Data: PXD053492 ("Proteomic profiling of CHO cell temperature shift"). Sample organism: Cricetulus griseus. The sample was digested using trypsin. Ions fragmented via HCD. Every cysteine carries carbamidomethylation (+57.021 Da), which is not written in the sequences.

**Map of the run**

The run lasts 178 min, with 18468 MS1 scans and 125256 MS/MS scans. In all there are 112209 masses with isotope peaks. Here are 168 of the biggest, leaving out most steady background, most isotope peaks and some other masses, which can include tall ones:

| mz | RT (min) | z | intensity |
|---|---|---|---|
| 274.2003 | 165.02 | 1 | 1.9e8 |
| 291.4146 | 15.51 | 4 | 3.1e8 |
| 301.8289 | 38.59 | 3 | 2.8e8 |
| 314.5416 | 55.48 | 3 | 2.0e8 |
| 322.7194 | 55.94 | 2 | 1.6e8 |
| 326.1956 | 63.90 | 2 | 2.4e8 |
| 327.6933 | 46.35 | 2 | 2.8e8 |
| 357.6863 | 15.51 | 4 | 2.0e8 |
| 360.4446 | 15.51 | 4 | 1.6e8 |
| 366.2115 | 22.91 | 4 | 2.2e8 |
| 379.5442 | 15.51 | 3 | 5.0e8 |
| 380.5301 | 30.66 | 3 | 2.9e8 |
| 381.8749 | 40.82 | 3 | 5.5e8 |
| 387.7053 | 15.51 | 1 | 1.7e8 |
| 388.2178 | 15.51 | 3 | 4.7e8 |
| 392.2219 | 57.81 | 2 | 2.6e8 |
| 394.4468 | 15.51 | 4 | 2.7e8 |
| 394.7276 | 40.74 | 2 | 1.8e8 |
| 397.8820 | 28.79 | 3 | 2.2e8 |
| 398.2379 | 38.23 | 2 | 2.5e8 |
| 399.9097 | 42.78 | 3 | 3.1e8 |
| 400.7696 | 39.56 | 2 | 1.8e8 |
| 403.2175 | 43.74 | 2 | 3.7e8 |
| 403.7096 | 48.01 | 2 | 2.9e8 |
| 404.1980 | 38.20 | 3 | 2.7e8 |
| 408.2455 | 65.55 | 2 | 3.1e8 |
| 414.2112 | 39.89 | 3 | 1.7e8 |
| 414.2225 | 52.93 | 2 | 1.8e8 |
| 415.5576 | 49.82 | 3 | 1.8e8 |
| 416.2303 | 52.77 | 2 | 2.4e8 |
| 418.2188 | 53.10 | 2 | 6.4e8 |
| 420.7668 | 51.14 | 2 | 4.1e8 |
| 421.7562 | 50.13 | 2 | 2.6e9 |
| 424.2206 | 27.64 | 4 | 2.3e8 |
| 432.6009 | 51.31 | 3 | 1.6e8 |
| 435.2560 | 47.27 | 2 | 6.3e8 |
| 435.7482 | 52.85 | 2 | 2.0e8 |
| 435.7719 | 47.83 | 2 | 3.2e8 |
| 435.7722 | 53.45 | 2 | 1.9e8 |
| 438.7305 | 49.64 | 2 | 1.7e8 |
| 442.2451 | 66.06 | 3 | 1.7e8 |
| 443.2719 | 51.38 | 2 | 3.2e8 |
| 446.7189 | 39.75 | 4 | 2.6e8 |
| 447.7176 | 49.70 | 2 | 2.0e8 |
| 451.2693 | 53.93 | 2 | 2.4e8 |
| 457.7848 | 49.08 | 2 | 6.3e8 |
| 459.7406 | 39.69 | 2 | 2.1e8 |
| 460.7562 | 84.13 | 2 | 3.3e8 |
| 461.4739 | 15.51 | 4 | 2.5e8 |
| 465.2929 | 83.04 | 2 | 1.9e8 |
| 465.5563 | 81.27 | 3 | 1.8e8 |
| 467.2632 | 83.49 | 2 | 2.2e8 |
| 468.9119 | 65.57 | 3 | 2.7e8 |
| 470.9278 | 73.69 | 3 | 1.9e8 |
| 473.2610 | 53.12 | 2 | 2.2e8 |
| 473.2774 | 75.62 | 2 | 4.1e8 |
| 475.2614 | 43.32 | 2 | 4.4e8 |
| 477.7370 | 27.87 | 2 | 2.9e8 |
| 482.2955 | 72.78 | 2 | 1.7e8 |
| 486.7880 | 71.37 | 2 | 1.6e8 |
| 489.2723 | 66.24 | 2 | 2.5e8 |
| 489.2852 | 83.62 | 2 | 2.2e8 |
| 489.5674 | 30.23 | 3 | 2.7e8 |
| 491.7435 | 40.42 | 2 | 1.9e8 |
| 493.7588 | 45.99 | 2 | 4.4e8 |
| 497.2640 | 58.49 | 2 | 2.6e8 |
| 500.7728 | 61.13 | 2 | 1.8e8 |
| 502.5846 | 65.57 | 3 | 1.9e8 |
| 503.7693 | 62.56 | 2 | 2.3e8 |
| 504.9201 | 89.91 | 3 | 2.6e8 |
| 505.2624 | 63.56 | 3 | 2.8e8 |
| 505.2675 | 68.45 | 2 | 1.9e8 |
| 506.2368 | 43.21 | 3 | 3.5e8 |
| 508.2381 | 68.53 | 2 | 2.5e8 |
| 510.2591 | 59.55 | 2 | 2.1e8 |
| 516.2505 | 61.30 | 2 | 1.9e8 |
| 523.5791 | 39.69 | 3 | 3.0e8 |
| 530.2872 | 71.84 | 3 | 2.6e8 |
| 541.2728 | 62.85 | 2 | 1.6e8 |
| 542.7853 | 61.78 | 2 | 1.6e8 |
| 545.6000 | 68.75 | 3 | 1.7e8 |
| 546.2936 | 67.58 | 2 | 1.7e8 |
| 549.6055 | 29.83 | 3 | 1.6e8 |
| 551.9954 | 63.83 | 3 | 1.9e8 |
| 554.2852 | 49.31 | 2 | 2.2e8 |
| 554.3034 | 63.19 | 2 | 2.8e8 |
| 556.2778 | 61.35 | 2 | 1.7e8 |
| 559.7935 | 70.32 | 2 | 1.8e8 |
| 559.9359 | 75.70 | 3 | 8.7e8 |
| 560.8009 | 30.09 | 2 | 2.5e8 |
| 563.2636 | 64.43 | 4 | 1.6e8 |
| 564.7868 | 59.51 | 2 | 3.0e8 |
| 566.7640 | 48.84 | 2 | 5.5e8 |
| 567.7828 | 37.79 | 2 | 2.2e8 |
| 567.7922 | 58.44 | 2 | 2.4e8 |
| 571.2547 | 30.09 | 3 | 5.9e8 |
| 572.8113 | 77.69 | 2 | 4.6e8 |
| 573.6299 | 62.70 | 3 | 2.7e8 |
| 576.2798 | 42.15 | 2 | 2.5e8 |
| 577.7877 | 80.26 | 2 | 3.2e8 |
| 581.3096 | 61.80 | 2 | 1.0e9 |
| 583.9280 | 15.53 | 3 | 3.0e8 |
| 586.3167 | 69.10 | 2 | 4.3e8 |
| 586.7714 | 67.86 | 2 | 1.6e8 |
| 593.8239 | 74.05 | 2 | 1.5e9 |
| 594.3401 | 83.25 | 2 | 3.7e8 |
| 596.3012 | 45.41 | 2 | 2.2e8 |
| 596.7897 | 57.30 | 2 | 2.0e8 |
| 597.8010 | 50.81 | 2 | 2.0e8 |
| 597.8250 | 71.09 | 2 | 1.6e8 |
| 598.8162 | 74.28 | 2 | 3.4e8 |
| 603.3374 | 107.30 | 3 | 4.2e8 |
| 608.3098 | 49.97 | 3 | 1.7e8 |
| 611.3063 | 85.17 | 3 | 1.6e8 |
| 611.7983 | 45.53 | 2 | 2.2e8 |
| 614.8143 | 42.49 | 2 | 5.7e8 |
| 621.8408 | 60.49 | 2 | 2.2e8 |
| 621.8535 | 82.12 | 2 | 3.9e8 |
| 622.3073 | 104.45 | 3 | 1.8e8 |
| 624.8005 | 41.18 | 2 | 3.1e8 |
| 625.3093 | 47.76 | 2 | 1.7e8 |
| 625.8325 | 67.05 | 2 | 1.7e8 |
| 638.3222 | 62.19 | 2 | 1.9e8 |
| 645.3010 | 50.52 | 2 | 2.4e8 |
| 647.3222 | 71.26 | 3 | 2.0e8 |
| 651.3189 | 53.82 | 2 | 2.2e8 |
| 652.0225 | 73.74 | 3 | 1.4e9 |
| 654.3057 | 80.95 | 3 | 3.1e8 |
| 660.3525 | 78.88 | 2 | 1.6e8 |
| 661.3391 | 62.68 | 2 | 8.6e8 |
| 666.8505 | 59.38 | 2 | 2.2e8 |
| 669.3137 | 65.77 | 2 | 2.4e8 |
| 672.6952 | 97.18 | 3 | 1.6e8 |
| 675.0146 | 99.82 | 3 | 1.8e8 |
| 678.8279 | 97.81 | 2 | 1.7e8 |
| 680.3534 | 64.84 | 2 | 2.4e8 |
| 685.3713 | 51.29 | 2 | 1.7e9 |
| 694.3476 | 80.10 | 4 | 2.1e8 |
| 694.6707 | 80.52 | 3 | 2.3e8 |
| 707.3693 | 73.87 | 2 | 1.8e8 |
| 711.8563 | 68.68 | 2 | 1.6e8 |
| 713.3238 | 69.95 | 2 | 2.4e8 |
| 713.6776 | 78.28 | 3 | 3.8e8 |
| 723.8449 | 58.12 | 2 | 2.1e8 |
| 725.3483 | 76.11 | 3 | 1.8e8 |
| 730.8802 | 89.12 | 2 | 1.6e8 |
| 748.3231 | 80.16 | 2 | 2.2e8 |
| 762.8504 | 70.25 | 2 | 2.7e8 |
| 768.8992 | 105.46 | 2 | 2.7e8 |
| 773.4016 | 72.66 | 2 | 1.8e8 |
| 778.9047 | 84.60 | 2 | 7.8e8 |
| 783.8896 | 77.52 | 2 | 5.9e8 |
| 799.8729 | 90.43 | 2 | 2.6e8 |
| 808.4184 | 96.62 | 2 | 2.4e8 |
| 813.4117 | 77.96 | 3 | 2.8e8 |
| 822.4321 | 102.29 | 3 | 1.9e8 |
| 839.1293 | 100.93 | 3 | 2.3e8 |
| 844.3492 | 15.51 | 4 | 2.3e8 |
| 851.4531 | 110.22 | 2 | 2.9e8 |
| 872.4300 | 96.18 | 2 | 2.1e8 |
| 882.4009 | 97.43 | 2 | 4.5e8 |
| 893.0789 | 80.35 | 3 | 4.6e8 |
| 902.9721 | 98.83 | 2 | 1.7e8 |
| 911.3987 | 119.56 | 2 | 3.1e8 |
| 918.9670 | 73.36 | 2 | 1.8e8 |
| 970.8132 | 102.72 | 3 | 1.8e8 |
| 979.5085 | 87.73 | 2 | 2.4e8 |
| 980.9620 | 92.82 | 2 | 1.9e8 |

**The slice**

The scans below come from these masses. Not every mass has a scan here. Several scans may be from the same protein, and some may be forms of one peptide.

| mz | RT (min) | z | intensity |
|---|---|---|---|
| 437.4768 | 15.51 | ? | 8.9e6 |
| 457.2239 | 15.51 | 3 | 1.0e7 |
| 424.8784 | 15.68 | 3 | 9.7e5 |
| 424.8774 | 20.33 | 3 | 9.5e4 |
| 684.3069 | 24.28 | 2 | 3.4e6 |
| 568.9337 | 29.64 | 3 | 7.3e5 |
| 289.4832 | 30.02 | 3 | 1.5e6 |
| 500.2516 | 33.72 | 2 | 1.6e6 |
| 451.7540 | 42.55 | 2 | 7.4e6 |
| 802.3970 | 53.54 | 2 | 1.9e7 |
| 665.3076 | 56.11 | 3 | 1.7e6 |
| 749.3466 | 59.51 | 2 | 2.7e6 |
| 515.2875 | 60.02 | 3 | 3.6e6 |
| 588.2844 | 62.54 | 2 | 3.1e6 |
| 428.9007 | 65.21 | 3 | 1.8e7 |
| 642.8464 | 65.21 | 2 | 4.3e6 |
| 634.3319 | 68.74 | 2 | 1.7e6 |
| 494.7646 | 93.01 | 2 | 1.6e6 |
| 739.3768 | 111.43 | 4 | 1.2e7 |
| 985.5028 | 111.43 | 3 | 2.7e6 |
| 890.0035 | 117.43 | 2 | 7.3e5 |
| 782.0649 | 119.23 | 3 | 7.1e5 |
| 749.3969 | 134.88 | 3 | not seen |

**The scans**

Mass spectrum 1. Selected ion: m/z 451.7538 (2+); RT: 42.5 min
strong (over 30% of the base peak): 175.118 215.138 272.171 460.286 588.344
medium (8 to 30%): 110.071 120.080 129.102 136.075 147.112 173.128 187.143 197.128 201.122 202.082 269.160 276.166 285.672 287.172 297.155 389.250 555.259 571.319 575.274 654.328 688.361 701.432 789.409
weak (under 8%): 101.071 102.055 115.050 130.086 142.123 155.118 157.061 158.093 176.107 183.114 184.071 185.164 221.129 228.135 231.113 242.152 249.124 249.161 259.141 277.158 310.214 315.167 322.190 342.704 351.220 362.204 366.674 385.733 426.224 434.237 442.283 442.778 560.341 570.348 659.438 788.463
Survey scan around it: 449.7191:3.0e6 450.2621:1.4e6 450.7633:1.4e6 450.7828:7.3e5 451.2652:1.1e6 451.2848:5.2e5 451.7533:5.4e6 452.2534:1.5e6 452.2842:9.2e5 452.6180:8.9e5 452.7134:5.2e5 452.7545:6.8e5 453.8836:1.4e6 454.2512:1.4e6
Peptide candidates: {"GGSLQALTR": 0.99}
Marked peaks: 101.07 = imm Q, 115.05 = b2, 158.09 = y1-17, 173.13 = internal SL-28, 175.12 = y1, 183.11 = internal SL-18, 184.07 = b3-18, 187.14 = internal LT-28, 197.13 = internal LT-18, 201.12 = internal SL, 202.08 = b3, 215.14 = internal LT, 242.15 = internal LQ, 259.14 = y2-17, 276.17 = y2, 285.67 = y5-18(2+), 287.17 = a4, 297.16 = b4-18, 315.17 = b4, 342.70 = y6-17(2+), 351.22 = y6(2+), 385.73 = y7-18(2+), 389.25 = y3, 442.28 = y4-18, 460.29 = y4, 571.32 = y5-17, 588.34 = y5, 701.43 = y6, 788.46 = y7

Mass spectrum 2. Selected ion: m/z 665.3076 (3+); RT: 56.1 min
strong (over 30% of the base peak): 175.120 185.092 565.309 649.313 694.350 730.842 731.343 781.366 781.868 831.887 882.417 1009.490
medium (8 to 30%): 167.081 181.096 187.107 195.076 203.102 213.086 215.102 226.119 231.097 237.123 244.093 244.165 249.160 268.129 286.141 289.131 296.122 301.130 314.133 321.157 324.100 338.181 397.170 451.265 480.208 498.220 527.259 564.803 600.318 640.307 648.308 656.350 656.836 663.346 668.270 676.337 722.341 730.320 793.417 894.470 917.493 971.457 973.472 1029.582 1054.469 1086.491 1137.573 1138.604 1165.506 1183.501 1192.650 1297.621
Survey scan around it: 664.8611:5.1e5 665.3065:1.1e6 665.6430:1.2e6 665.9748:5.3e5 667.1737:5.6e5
Peptide candidates: {"ETTTTYCKDTVENIYR": 0.99}
Marked peaks: 175.12 = y1, 203.10 = a2, 213.09 = b2-18, 231.10 = b2, 244.09 = internal EN, 289.13 = internal CK, 314.13 = b3-18, 321.16 = y2-17, 324.10 = internal YC, 338.18 = y2, 451.27 = y3, 565.31 = y4, 640.31 = y10-18(2+), 649.31 = y10(2+), 676.34 = y5-18, 694.35 = y5, 722.34 = y11-17(2+), 730.84 = y11(2+), 731.34 = y11(2+) 13C, 781.37 = y12(2+), 781.87 = y12(2+) 13C, 793.42 = y6, 831.89 = y13(2+), 882.42 = y14(2+), 894.47 = y7, 1009.49 = y8, 1137.57 = y9, 1183.50 = b10-18, 1297.62 = y10

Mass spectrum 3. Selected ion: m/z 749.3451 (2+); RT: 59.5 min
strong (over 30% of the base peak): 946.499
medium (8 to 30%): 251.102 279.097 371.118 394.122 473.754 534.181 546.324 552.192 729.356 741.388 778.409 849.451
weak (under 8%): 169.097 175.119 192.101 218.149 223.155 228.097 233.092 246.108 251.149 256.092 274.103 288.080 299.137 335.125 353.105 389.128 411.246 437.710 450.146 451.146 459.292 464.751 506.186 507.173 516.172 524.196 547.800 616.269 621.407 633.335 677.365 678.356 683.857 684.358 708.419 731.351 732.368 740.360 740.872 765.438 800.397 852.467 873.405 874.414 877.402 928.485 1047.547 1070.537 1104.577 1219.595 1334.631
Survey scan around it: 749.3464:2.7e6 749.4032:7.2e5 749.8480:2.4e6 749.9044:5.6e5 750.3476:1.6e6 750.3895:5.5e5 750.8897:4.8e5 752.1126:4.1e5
Peptide candidates: {"YDDGTPATMSQIAK": 0.99}
Marked peaks: 169.10 = internal PA, 218.15 = y2, 251.10 = a2, 256.09 = internal DGT-18, 274.10 = internal DGT, 279.10 = b2, 288.08 = internal DDG, 389.13 = internal DDGT, 394.12 = b3, 451.15 = b4, 459.29 = y4, 464.75 = y9-18(2+), 473.75 = y9(2+), 524.20 = a5, 534.18 = b5-18, 546.32 = y5, 552.19 = b5, 677.37 = y6, 778.41 = y7, 849.45 = y8, 928.49 = y9-18, 946.50 = y9, 1047.55 = y10, 1104.58 = y11, 1219.60 = y12, 1334.63 = y13

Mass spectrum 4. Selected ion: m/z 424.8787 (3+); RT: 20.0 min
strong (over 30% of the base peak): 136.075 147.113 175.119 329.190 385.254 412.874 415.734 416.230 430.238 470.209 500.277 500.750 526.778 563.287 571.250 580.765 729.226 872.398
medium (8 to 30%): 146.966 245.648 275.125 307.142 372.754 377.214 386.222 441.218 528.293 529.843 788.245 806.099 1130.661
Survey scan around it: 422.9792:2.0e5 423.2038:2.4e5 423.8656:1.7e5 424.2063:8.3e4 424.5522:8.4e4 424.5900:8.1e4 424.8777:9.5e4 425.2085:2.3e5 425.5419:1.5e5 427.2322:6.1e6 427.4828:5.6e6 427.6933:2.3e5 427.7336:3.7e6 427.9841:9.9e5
Peptide candidates: {"IRETTTTYCK": 0.99}
Marked peaks: 136.08 = imm Y, 147.11 = y1, 307.14 = y2, 470.21 = y3, 500.28 = b4, 571.25 = y4

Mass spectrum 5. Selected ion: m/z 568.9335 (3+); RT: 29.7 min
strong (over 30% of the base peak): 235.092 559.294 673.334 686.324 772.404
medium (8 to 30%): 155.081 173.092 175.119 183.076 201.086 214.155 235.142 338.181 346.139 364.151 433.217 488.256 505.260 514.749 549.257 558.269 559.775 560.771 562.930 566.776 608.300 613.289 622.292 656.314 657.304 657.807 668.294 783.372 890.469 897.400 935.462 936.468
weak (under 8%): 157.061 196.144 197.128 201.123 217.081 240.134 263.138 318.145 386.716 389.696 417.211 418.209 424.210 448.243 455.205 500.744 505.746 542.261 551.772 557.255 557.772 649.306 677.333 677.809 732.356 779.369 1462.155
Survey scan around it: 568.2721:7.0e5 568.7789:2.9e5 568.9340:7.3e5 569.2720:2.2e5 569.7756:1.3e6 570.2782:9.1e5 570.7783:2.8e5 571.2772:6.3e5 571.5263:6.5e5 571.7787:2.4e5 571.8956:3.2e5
Peptide candidates: {"RIEHNQSYSQAGVTD": 0.99}
Marked peaks: 217.08 = y2-18, 235.09 = y2, 389.70 = b6(2+), 424.21 = b7-18(2+), 433.22 = b7(2+), 505.75 = b8-18(2+), 514.75 = b8(2+), 549.26 = b9-18(2+), 558.27 = b9(2+), 562.93 = p-18(3+), 613.29 = b10-18(2+), 622.29 = b10(2+), 649.31 = b11-17(2+), 657.81 = b11(2+), 677.81 = b12-17(2+), 686.32 = b12(2+)

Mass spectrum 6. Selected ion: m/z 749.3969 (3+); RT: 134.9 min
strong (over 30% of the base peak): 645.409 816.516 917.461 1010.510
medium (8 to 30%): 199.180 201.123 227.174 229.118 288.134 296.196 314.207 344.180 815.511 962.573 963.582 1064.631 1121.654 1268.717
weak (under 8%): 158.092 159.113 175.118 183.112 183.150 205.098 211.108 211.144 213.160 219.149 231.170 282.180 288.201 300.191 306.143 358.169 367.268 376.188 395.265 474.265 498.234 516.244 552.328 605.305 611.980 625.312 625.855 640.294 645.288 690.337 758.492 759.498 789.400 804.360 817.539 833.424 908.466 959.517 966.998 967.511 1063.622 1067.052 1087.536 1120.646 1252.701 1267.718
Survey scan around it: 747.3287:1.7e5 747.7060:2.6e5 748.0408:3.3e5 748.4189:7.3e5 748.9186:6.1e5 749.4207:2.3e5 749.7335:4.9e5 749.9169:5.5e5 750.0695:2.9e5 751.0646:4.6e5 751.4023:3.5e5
Peptide candidates: {"ILSVPAVDDEILGLVSETTPR + a sodium ion in place of a proton (+21.982 Da) (site open)": 0.90}
Marked peaks: 158.09 = y1-17, 175.12 = y1, 199.18 = a2, 227.17 = b2, 282.18 = internal LSV-18, 296.20 = b3-18, 300.19 = internal LSV, 314.21 = b3, 395.27 = b4-18, 474.27 = y4, 690.34 = y6, 789.40 = y7, 833.42 = y15(2+), 908.47 = y17-18(2+), 917.46 = y17(2+), 959.52 = y9, 967.00 = y18(2+), 1010.51 = y19(2+), 1067.05 = y20(2+)

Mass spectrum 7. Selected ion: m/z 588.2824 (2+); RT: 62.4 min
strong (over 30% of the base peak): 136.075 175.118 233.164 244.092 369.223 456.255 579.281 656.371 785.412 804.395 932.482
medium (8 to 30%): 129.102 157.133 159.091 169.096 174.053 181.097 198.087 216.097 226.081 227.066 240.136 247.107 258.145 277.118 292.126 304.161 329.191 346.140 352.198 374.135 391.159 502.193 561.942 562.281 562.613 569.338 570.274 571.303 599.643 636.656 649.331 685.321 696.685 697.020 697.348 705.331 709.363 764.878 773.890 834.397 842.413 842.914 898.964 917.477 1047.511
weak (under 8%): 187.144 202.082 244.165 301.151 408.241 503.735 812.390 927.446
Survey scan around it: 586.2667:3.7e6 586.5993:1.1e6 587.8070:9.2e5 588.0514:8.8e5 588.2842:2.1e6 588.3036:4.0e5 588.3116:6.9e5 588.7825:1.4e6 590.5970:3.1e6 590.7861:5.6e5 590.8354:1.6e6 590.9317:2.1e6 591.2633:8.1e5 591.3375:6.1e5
Peptide candidates: {"QDFESLSPPR": 0.90}
Marked peaks: 175.12 = y1, 216.10 = a2, 226.08 = b2-18, 227.07 = b2-17, 244.09 = b2, 277.12 = internal FE, 352.20 = y3-17, 369.22 = y3, 374.14 = b3-17, 391.16 = b3, 456.26 = y4, 502.19 = b4-18, 569.34 = y5, 579.28 = p-18(2+), 656.37 = y6, 785.41 = y7, 932.48 = y8, 1047.51 = y9

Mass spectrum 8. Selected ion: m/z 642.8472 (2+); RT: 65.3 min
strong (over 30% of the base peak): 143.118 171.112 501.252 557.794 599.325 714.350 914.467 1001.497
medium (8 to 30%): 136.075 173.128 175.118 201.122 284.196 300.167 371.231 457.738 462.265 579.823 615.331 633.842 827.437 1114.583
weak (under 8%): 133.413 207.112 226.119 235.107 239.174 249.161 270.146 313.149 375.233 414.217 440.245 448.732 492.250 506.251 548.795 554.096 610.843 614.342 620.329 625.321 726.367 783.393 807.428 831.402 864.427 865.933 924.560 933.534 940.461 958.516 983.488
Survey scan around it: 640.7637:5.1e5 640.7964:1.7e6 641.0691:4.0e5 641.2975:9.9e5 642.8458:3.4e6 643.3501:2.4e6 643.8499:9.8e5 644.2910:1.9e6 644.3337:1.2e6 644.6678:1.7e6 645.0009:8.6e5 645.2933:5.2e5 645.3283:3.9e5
Peptide candidates: {"GLLSSLDHSSIR": 0.99}
Marked peaks: 143.12 = a2, 171.11 = b2, 173.13 = internal LS-28, 175.12 = y1, 201.12 = internal LS, 284.20 = b3, 371.23 = b4, 375.23 = y3, 414.22 = y7(2+), 440.25 = b5-18, 448.73 = y8-18(2+), 457.74 = y8(2+), 462.27 = y4, 492.25 = y9-18(2+), 501.25 = y9(2+), 548.80 = y10-18(2+), 557.79 = y10(2+), 599.33 = y5, 614.34 = y11(2+), 633.84 = p-18(2+), 714.35 = y6, 827.44 = y7, 914.47 = y8, 983.49 = y9-18, 1001.50 = y9, 1114.58 = y10

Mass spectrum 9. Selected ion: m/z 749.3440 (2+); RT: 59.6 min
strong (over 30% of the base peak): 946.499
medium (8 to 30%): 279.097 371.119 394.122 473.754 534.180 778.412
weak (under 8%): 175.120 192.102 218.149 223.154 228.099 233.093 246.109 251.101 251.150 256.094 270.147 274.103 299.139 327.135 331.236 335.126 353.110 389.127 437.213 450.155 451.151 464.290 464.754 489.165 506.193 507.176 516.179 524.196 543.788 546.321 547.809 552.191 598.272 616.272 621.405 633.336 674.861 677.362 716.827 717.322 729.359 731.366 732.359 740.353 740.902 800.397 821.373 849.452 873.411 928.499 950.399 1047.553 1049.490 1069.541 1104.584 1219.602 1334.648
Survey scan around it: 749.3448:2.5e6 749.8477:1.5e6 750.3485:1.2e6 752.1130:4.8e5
Same precursor as scan 3 and at about the same time. Shared peaks include scan 3's y7, y8, y9, y9(2+), y10, y11, y12 and y13.
Peptide candidates: {"YDDGTPATMSQIAK": 0.99}
Marked peaks: 218.15 = y2, 233.09 = internal TM, 251.10 = a2, 256.09 = internal DGT-18, 270.15 = internal TPA, 274.10 = internal DGT, 279.10 = b2, 331.24 = y3, 389.13 = internal DDGT, 394.12 = b3, 451.15 = b4, 464.75 = y9-18(2+), 473.75 = y9(2+), 524.20 = a5, 534.18 = b5-18, 543.79 = y11-18(2+), 546.32 = y5, 552.19 = b5, 616.27 = internal PATMSQ, 677.36 = y6, 740.35 = p-18(2+), 778.41 = y7, 849.45 = y8, 928.50 = y9-18, 946.50 = y9, 1047.55 = y10, 1104.58 = y11, 1219.60 = y12, 1334.65 = y13

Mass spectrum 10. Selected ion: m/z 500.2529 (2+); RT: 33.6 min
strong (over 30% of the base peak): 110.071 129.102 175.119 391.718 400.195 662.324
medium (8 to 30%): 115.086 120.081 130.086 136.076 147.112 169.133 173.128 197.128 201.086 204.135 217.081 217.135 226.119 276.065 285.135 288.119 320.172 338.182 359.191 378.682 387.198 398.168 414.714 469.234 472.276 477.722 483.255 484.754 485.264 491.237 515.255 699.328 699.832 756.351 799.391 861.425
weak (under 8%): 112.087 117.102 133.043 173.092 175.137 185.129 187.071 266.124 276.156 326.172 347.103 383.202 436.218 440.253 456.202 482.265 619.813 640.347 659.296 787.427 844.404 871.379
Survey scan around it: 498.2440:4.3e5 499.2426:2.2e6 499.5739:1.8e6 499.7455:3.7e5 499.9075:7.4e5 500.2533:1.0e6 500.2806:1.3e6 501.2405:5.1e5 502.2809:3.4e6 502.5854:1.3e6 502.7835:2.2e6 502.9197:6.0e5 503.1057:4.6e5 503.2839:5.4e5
Peptide candidates: {"SLHFQPDR": 0.99}
Marked peaks: 110.07 = imm H, 112.09 = imm R-17, 120.08 = imm F, 173.13 = a2, 175.12 = y1, 320.17 = b3-18, 338.18 = b3, 387.20 = y3, 400.20 = y6(2+), 515.26 = y4, 662.32 = y5, 799.39 = y6

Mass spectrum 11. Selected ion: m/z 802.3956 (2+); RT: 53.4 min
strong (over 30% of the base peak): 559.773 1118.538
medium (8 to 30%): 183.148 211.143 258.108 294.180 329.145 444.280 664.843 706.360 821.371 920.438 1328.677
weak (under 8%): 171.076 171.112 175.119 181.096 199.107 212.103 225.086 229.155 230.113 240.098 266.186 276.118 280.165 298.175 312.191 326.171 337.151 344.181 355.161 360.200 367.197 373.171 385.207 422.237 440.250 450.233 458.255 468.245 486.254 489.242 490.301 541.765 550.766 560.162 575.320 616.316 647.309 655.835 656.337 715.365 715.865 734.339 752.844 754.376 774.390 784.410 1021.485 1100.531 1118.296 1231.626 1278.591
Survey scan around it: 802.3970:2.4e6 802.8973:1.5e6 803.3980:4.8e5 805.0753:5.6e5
Peptide candidates: {"SSTPLPTVSSSAENAR": 0.99}
Marked peaks: 171.11 = internal TP-28, 175.12 = y1, 181.10 = internal TP-18, 183.15 = internal PL-28, 199.11 = internal TP, 211.14 = internal PL, 258.11 = b3-18, 276.12 = b3, 280.17 = internal PTV-18, 294.18 = internal TPL-18, 298.18 = internal PTV, 312.19 = internal TPL, 355.16 = b4-18, 360.20 = y3, 373.17 = b4, 385.21 = internal PTVS, 468.25 = b5-18, 486.25 = b5, 489.24 = y4, 550.77 = y11-18(2+), 559.77 = y11(2+), 616.32 = y12(2+), 647.31 = y6, 655.84 = y13-18(2+), 664.84 = y13(2+), 706.36 = y14-18(2+), 715.37 = y14(2+), 715.87 = y14(2+) 13C, 734.34 = y7, 821.37 = y8, 920.44 = y9, 1021.49 = y10, 1100.53 = y11-18, 1118.54 = y11, 1231.63 = y12, 1328.68 = y13

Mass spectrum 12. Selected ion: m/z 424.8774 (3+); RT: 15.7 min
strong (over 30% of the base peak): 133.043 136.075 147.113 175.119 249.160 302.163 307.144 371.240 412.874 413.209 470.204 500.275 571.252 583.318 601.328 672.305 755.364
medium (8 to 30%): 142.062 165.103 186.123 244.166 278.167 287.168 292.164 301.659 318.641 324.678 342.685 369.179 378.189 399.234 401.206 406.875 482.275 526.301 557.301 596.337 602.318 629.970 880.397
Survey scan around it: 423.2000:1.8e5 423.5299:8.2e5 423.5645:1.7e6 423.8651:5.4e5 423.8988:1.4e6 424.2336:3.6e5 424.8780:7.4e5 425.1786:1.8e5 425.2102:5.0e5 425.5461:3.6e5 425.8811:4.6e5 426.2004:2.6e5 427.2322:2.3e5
The same precursor as scan 4, but 4 min earlier. The peaks in common include scan 4's b4, y1, y2, y3 and y4.
Peptide candidates: {"IRETTTTYCK": 0.99}
Marked peaks: 133.04 = imm C(cam), 136.08 = imm Y, 147.11 = y1, 292.16 = b5-18(2+), 307.14 = y2, 342.69 = b6-18(2+), 371.24 = a3, 399.23 = b3, 470.20 = y3, 482.28 = b4-18, 500.28 = b4, 571.25 = y4, 583.32 = b5-18, 601.33 = b5, 672.31 = y5

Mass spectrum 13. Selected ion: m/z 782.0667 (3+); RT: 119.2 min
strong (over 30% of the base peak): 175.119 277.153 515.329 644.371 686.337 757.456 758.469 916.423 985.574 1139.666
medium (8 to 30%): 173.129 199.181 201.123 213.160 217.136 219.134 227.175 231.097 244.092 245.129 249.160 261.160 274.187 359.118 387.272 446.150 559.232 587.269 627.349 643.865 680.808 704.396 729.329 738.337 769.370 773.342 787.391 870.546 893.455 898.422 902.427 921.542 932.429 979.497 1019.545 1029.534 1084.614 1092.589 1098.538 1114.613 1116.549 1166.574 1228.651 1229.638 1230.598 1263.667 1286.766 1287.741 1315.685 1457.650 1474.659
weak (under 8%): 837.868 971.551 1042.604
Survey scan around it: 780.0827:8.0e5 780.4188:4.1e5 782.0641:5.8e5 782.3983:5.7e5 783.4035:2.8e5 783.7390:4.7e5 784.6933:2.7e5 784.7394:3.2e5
Peptide candidates: {"KDDLDVTELSNEDLLEQLVR": 0.99}
Marked peaks: 173.13 = internal VT-28, 175.12 = y1, 199.18 = internal LL-28, 201.12 = internal VT, 213.16 = internal LV, 227.18 = internal LL, 231.10 = internal TE, 244.09 = internal NE, 274.19 = y2, 359.12 = internal NED, 387.27 = y3, 446.15 = internal SNED, 515.33 = y4, 587.27 = b5, 627.35 = y5-17, 644.37 = y5, 686.34 = b6, 729.33 = b13-17(2+), 757.46 = y6, 769.37 = b7-18, 787.39 = b7, 870.55 = y7, 898.42 = b8-18, 916.42 = b8, 985.57 = y8, 1098.54 = b10-18, 1114.61 = y9, 1116.55 = b10, 1228.65 = y10, 1230.60 = b11, 1315.69 = y11, 1457.65 = b13-17, 1474.66 = b13

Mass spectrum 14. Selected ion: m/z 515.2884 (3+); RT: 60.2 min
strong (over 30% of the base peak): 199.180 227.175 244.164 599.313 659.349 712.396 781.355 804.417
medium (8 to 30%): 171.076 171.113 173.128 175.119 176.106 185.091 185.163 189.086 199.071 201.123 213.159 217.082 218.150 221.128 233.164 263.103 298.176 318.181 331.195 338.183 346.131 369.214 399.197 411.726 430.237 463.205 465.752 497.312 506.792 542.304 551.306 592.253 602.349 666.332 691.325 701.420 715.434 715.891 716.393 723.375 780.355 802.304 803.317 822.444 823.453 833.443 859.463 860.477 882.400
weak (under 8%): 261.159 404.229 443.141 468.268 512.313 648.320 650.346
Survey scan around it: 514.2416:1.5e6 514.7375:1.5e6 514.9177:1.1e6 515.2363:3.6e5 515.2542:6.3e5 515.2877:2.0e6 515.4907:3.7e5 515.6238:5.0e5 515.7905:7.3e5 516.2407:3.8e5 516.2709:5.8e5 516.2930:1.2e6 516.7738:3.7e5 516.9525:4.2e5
Peptide candidates: {"IISEEEKLTGLSPK": 0.99}
Marked peaks: 199.18 = a2, 227.18 = b2, 244.16 = y2, 298.18 = internal LSP, 331.20 = y3, 542.30 = y10-18(2+), 551.31 = y10(2+), 602.35 = y6, 650.35 = y12-18(2+), 659.35 = y12(2+), 715.43 = y7, 715.89 = y13(2+), 716.39 = y13(2+) 13C

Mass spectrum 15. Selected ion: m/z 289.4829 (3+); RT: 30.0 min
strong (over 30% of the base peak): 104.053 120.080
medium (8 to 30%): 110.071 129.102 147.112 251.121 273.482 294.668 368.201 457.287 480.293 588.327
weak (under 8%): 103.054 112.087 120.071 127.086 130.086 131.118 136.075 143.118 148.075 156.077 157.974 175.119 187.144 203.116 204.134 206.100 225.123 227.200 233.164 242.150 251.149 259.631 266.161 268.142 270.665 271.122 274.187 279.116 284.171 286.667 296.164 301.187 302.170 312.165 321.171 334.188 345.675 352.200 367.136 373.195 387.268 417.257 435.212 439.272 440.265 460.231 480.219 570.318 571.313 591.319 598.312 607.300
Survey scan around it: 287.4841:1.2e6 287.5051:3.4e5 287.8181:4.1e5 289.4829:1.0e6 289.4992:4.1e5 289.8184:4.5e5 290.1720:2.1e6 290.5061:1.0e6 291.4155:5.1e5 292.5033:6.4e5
Peptide candidates: {"MFMRPGK": 0.99}
Marked peaks: 104.05 = imm M, 112.09 = imm R-17, 120.08 = imm F, 129.10 = y1-18, 130.09 = y1-17, 147.11 = y1, 204.13 = y2, 251.12 = a2, 279.12 = b2, 294.67 = y5(2+), 301.19 = y3, 368.20 = y6(2+), 440.27 = y4-17, 457.29 = y4, 588.33 = y5

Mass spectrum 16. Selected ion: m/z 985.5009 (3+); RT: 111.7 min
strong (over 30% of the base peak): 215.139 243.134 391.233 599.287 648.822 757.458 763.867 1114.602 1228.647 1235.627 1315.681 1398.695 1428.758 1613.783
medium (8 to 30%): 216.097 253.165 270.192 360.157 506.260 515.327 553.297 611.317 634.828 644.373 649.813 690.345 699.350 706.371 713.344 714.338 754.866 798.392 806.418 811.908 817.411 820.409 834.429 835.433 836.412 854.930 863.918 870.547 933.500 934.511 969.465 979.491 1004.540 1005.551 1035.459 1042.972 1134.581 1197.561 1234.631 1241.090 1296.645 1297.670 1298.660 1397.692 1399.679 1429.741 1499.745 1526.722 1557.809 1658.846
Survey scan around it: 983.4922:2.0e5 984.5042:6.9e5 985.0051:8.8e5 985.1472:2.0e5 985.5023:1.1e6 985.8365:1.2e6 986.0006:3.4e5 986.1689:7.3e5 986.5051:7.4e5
Compared with scan 13, this peptide measures about 610.30 Da heavier. The peaks in common include scan 13's y4, y5, y6, y7, y9, y10 and y11. Moved by the same mass: that scan's b5 to 1197.56 (b10 here), b6 to 1296.65 (b11 here), b7 to 1397.69 (b12 here), b8 to 1526.72 (b13 here).
Peptide candidates: {"LRPEDKDDLDVTELSNEDLLEQLVR": 0.99}
Marked peaks: 253.17 = b2-17, 270.19 = b2, 515.33 = y4, 599.29 = b10(2+), 611.32 = b5, 644.37 = y5, 648.82 = b11(2+), 690.35 = b12-18(2+), 699.35 = b12(2+), 706.37 = y12-17(2+), 754.87 = b13-18(2+), 757.46 = y6, 763.87 = b13(2+), 811.91 = b14-17(2+), 820.41 = b14(2+), 836.41 = b7-18, 854.93 = b15-18(2+), 863.92 = b15(2+), 870.55 = y7, 969.47 = b8, 979.49 = p-18(3+), 1042.97 = b18(2+), 1114.60 = y9, 1197.56 = b10, 1228.65 = y10, 1296.65 = b11, 1297.67 = y11-18, 1298.66 = y11-17, 1315.68 = y11, 1397.69 = b12, 1428.76 = y12, 1526.72 = b13, 1557.81 = y13, 1658.85 = y14
Another precursor seems to contribute: EIINTYTEAVQTVDPFK [z=2] - 243.13 = b2, 391.23 = y3, 506.26 = y4, 834.43 = y7, 933.50 = y8, 1004.54 = y9, 1234.63 = y11

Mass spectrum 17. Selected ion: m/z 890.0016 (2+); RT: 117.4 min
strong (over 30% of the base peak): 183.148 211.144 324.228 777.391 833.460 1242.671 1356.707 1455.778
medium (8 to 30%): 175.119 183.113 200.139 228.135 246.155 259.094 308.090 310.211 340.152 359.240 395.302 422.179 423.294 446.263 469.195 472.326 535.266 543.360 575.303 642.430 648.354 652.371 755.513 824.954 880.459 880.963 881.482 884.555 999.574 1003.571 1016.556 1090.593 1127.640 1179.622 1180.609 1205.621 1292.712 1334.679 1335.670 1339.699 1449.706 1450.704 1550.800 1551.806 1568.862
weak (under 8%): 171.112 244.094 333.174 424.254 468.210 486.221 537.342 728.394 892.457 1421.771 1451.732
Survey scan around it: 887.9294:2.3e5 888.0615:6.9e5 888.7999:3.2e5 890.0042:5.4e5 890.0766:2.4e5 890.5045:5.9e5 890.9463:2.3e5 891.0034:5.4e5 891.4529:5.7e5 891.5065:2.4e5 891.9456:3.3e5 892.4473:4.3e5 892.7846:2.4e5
Peptide candidates: {"LPIVNDQDELVAIIAR": 0.99}
Marked peaks: 175.12 = y1, 183.15 = a2, 211.14 = b2, 244.09 = internal DQ, 246.16 = y2, 310.21 = internal PIV, 324.23 = b3, 359.24 = y3, 395.30 = a4, 423.29 = b4, 424.25 = internal PIVN, 472.33 = y4, 486.22 = internal QDEL, 537.34 = b5, 543.36 = y5, 642.43 = y6, 652.37 = b6, 728.39 = y13(2+), 755.51 = y7, 824.95 = y15-17(2+), 833.46 = y15(2+), 881.48 = p-17(2+), 884.56 = y8, 999.57 = y9, 1127.64 = y10, 1242.67 = y11, 1356.71 = y12, 1455.78 = y13, 1568.86 = y14
Another precursor seems to contribute: GLGTDEDSLIEIICSR [z=2] - 171.11 = b2, 228.14 = b3, 422.18 = y3, 535.27 = y4, 648.35 = y5, 777.39 = y6, 1090.59 = y9, 1205.62 = y10

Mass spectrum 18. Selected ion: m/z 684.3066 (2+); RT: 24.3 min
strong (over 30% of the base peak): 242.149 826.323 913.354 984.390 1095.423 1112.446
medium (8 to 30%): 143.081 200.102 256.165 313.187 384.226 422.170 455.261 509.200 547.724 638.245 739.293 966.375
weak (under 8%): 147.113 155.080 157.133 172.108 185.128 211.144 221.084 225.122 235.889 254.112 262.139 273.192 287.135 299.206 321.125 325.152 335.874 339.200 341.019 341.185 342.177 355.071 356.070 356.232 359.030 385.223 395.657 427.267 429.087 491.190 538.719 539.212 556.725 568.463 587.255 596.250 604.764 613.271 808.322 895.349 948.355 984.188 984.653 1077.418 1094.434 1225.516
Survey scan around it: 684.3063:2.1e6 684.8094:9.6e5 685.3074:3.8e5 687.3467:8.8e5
Peptide candidates: {"AAIQASSTESCDK": 0.99}
Marked peaks: 143.08 = b2, 147.11 = y1, 157.13 = internal AI-28, 172.11 = internal QA-28, 185.13 = internal AI, 200.10 = internal QA, 242.15 = internal IQ, 256.17 = b3, 262.14 = y2, 287.14 = internal QAS, 313.19 = internal AIQ, 384.23 = b4, 422.17 = y3, 427.27 = a5, 455.26 = b5, 491.19 = y4-18, 509.20 = y4, 547.72 = y10-18(2+), 556.73 = y10(2+), 604.76 = y11-17(2+), 613.27 = y11(2+), 638.25 = y5, 739.29 = y6, 826.32 = y7, 895.35 = y8-18, 913.35 = y8, 966.38 = y9-18, 984.39 = y9, 1094.43 = y10-18, 1095.42 = y10-17, 1112.45 = y10

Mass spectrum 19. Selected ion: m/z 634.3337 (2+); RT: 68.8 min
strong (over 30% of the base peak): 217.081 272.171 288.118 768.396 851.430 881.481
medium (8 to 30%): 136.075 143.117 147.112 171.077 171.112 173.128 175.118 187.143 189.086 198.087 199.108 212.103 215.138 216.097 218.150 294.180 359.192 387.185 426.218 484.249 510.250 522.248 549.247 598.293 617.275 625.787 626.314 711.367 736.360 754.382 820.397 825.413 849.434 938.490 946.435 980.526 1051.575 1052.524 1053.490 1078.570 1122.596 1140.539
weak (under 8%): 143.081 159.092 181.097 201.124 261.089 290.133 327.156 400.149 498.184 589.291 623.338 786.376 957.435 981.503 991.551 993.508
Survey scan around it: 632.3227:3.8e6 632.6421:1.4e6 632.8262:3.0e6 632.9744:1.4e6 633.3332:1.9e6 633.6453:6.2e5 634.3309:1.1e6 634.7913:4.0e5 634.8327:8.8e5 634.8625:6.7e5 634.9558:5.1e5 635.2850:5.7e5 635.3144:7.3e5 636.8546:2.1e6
Peptide candidates: {"SEAVLGLNPDPR": 0.99}
Marked peaks: 143.12 = internal AV-28, 171.11 = internal AV, 175.12 = y1, 189.09 = a2, 212.10 = internal NP, 217.08 = b2, 272.17 = y2, 288.12 = b3, 359.19 = a4, 387.19 = b4, 484.25 = y4, 598.29 = y5, 768.40 = y7

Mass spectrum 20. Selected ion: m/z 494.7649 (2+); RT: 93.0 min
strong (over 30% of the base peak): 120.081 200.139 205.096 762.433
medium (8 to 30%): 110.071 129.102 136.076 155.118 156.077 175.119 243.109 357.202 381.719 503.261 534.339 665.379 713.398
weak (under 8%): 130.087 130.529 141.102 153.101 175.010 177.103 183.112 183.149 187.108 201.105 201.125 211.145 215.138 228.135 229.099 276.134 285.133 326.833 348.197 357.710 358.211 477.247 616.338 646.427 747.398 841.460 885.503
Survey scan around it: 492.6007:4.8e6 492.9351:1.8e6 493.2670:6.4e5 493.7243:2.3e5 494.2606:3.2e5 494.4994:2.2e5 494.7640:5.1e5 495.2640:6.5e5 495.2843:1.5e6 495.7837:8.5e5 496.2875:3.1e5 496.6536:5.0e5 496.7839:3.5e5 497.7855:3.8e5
Peptide candidates: {"FGAPLFLSH": 0.99}
Marked peaks: 110.07 = imm H, 120.08 = imm F, 156.08 = y1, 177.10 = a2, 205.10 = b2, 243.11 = y2, 276.13 = b3, 348.20 = y6-18(2+), 357.20 = y6(2+), 358.21 = internal PLF, 503.26 = y4, 713.40 = y6, 841.46 = y8

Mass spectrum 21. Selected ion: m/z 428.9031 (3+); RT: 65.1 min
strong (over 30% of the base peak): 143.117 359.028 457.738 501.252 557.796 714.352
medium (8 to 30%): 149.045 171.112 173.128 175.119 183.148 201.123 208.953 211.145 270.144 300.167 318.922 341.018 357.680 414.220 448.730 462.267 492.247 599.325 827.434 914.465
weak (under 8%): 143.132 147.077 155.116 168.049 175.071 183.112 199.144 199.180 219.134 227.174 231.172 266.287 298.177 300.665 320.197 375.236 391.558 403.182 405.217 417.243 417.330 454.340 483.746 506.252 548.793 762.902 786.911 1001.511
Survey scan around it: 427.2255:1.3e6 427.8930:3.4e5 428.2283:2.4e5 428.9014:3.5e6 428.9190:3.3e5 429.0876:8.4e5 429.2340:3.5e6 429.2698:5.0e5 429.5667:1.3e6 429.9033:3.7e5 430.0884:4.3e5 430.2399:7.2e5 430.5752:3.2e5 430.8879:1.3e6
The same neutral mass as scan 8, in a different charge state and at about the same time. Recurring here: that scan's y6, y7, y7(2+), y8, y8(2+), y9, y9(2+) and y10(2+).
Peptide candidates: {"GLLSSLDHSSIR": 0.90}
Marked peaks: 143.12 = a2, 147.08 = internal SS-28, 171.11 = b2, 173.13 = internal LS-28, 175.07 = internal SS, 175.12 = y1, 183.11 = internal LS-18, 199.18 = internal LL-28, 201.12 = internal LS, 227.17 = internal LL, 300.17 = y5(2+), 357.68 = y6(2+), 375.24 = y3, 403.18 = internal SSLD, 405.22 = y7-18(2+), 414.22 = y7(2+), 448.73 = y8-18(2+), 457.74 = y8(2+), 462.27 = y4, 492.25 = y9-18(2+), 501.25 = y9(2+), 548.79 = y10-18(2+), 557.80 = y10(2+), 599.33 = y5, 714.35 = y6, 827.43 = y7, 914.47 = y8, 1001.51 = y9

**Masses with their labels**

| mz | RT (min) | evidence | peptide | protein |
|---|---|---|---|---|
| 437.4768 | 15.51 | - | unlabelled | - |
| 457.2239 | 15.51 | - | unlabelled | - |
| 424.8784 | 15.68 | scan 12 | IRETTTTYCK | Lamina-associated polypeptide 2, isoforms beta/delta/epsilon/gamma (A0A061ILB0) |
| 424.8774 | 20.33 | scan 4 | IRETTTTYCK | Lamina-associated polypeptide 2, isoforms beta/delta/epsilon/gamma (A0A061ILB0) |
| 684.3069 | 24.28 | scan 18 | AAIQASSTESCDK | Lamina-associated polypeptide 2, isoforms beta/delta/epsilon/gamma (A0A061ILB0) |
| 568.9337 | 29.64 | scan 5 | RIEHNQSYSQAGVTD | Lamina-associated polypeptide 2, isoforms beta/delta/epsilon/gamma (A0A061ILB0) |
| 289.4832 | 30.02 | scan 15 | MFMRPGK | Cytochrome c1, heme protein, mitochondrial (A0A8C2M4Y2) |
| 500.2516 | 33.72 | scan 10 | SLHFQPDR | SCARB1 |
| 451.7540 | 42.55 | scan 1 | GGSLQALTR | Lamina-associated polypeptide 2, isoforms beta/delta/epsilon/gamma (A0A061ILB0) |
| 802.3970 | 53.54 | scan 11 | SSTPLPTVSSSAENAR | Lamina-associated polypeptide 2, isoforms beta/delta/epsilon/gamma (A0A061ILB0) |
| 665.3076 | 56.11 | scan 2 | ETTTTYCKDTVENIYR | Lamina-associated polypeptide 2, isoforms beta/delta/epsilon/gamma (A0A061ILB0) |
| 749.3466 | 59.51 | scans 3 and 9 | YDDGTPATMSQIAK | Cytochrome c1, heme protein, mitochondrial (A0A8C2M4Y2) |
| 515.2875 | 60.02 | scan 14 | IISEEEKLTGLSPK | Ptpn2 |
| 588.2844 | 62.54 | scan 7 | QDFESLSPPR | Lamina-associated polypeptide 2, isoforms beta/delta/epsilon/gamma (A0A061ILB0) |
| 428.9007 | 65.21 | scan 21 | GLLSSLDHSSIR | Cytochrome c1, heme protein, mitochondrial (A0A8C2M4Y2) |
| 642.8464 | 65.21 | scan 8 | GLLSSLDHSSIR | Cytochrome c1, heme protein, mitochondrial (A0A8C2M4Y2) |
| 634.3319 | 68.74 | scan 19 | SEAVLGLNPDPR | SCARB1 |
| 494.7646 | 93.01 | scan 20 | FGAPLFLSH | SCARB1 |
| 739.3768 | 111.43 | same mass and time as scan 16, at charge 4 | LRPEDKDDLDVTELSNEDLLEQLVR | Lamina-associated polypeptide 2, isoforms beta/delta/epsilon/gamma (A0A061ILB0) |
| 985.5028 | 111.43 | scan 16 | LRPEDKDDLDVTELSNEDLLEQLVR | Lamina-associated polypeptide 2, isoforms beta/delta/epsilon/gamma (A0A061ILB0) |
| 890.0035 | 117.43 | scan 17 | LPIVNDQDELVAIIAR | Impdh1 |
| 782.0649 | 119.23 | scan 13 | KDDLDVTELSNEDLLEQLVR | Lamina-associated polypeptide 2, isoforms beta/delta/epsilon/gamma (A0A061ILB0) |
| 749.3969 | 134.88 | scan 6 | ILSVPAVDDEILGLVSETTPR with a sodium ion in place of a proton (+21.982 Da) (unlocalised) | Lamina-associated polypeptide 2, isoforms beta/delta/epsilon/gamma (A0A061ILB0) |

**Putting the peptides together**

- Scans 1, 2, 4, 5, 6, 7, 11, 12, 13, 16 and 18: 10 peptides of Lamina-associated polypeptide 2, isoforms beta/delta/epsilon/gamma (H671_1g3499, A0A061ILB0). These scans cover residues 101-125, 157-172, 312-329, 416-425, 528-561, 728-742 and 752-760 of its 965 residues.
- Scans 3, 8, 9, 15 and 21: 3 peptides of Cytochrome c1, heme protein, mitochondrial (LOC100766032, A0A8C2M4Y2). These scans cover residues 100-111, 164-170 and 255-268 of its 325 residues.
- Scans 10, 19 and 20: 3 peptides of Scavenger receptor class B member 1 (SCARB1, Q60417). These scans cover residues 118-125, 336-344 and 355-366 of its 509 residues.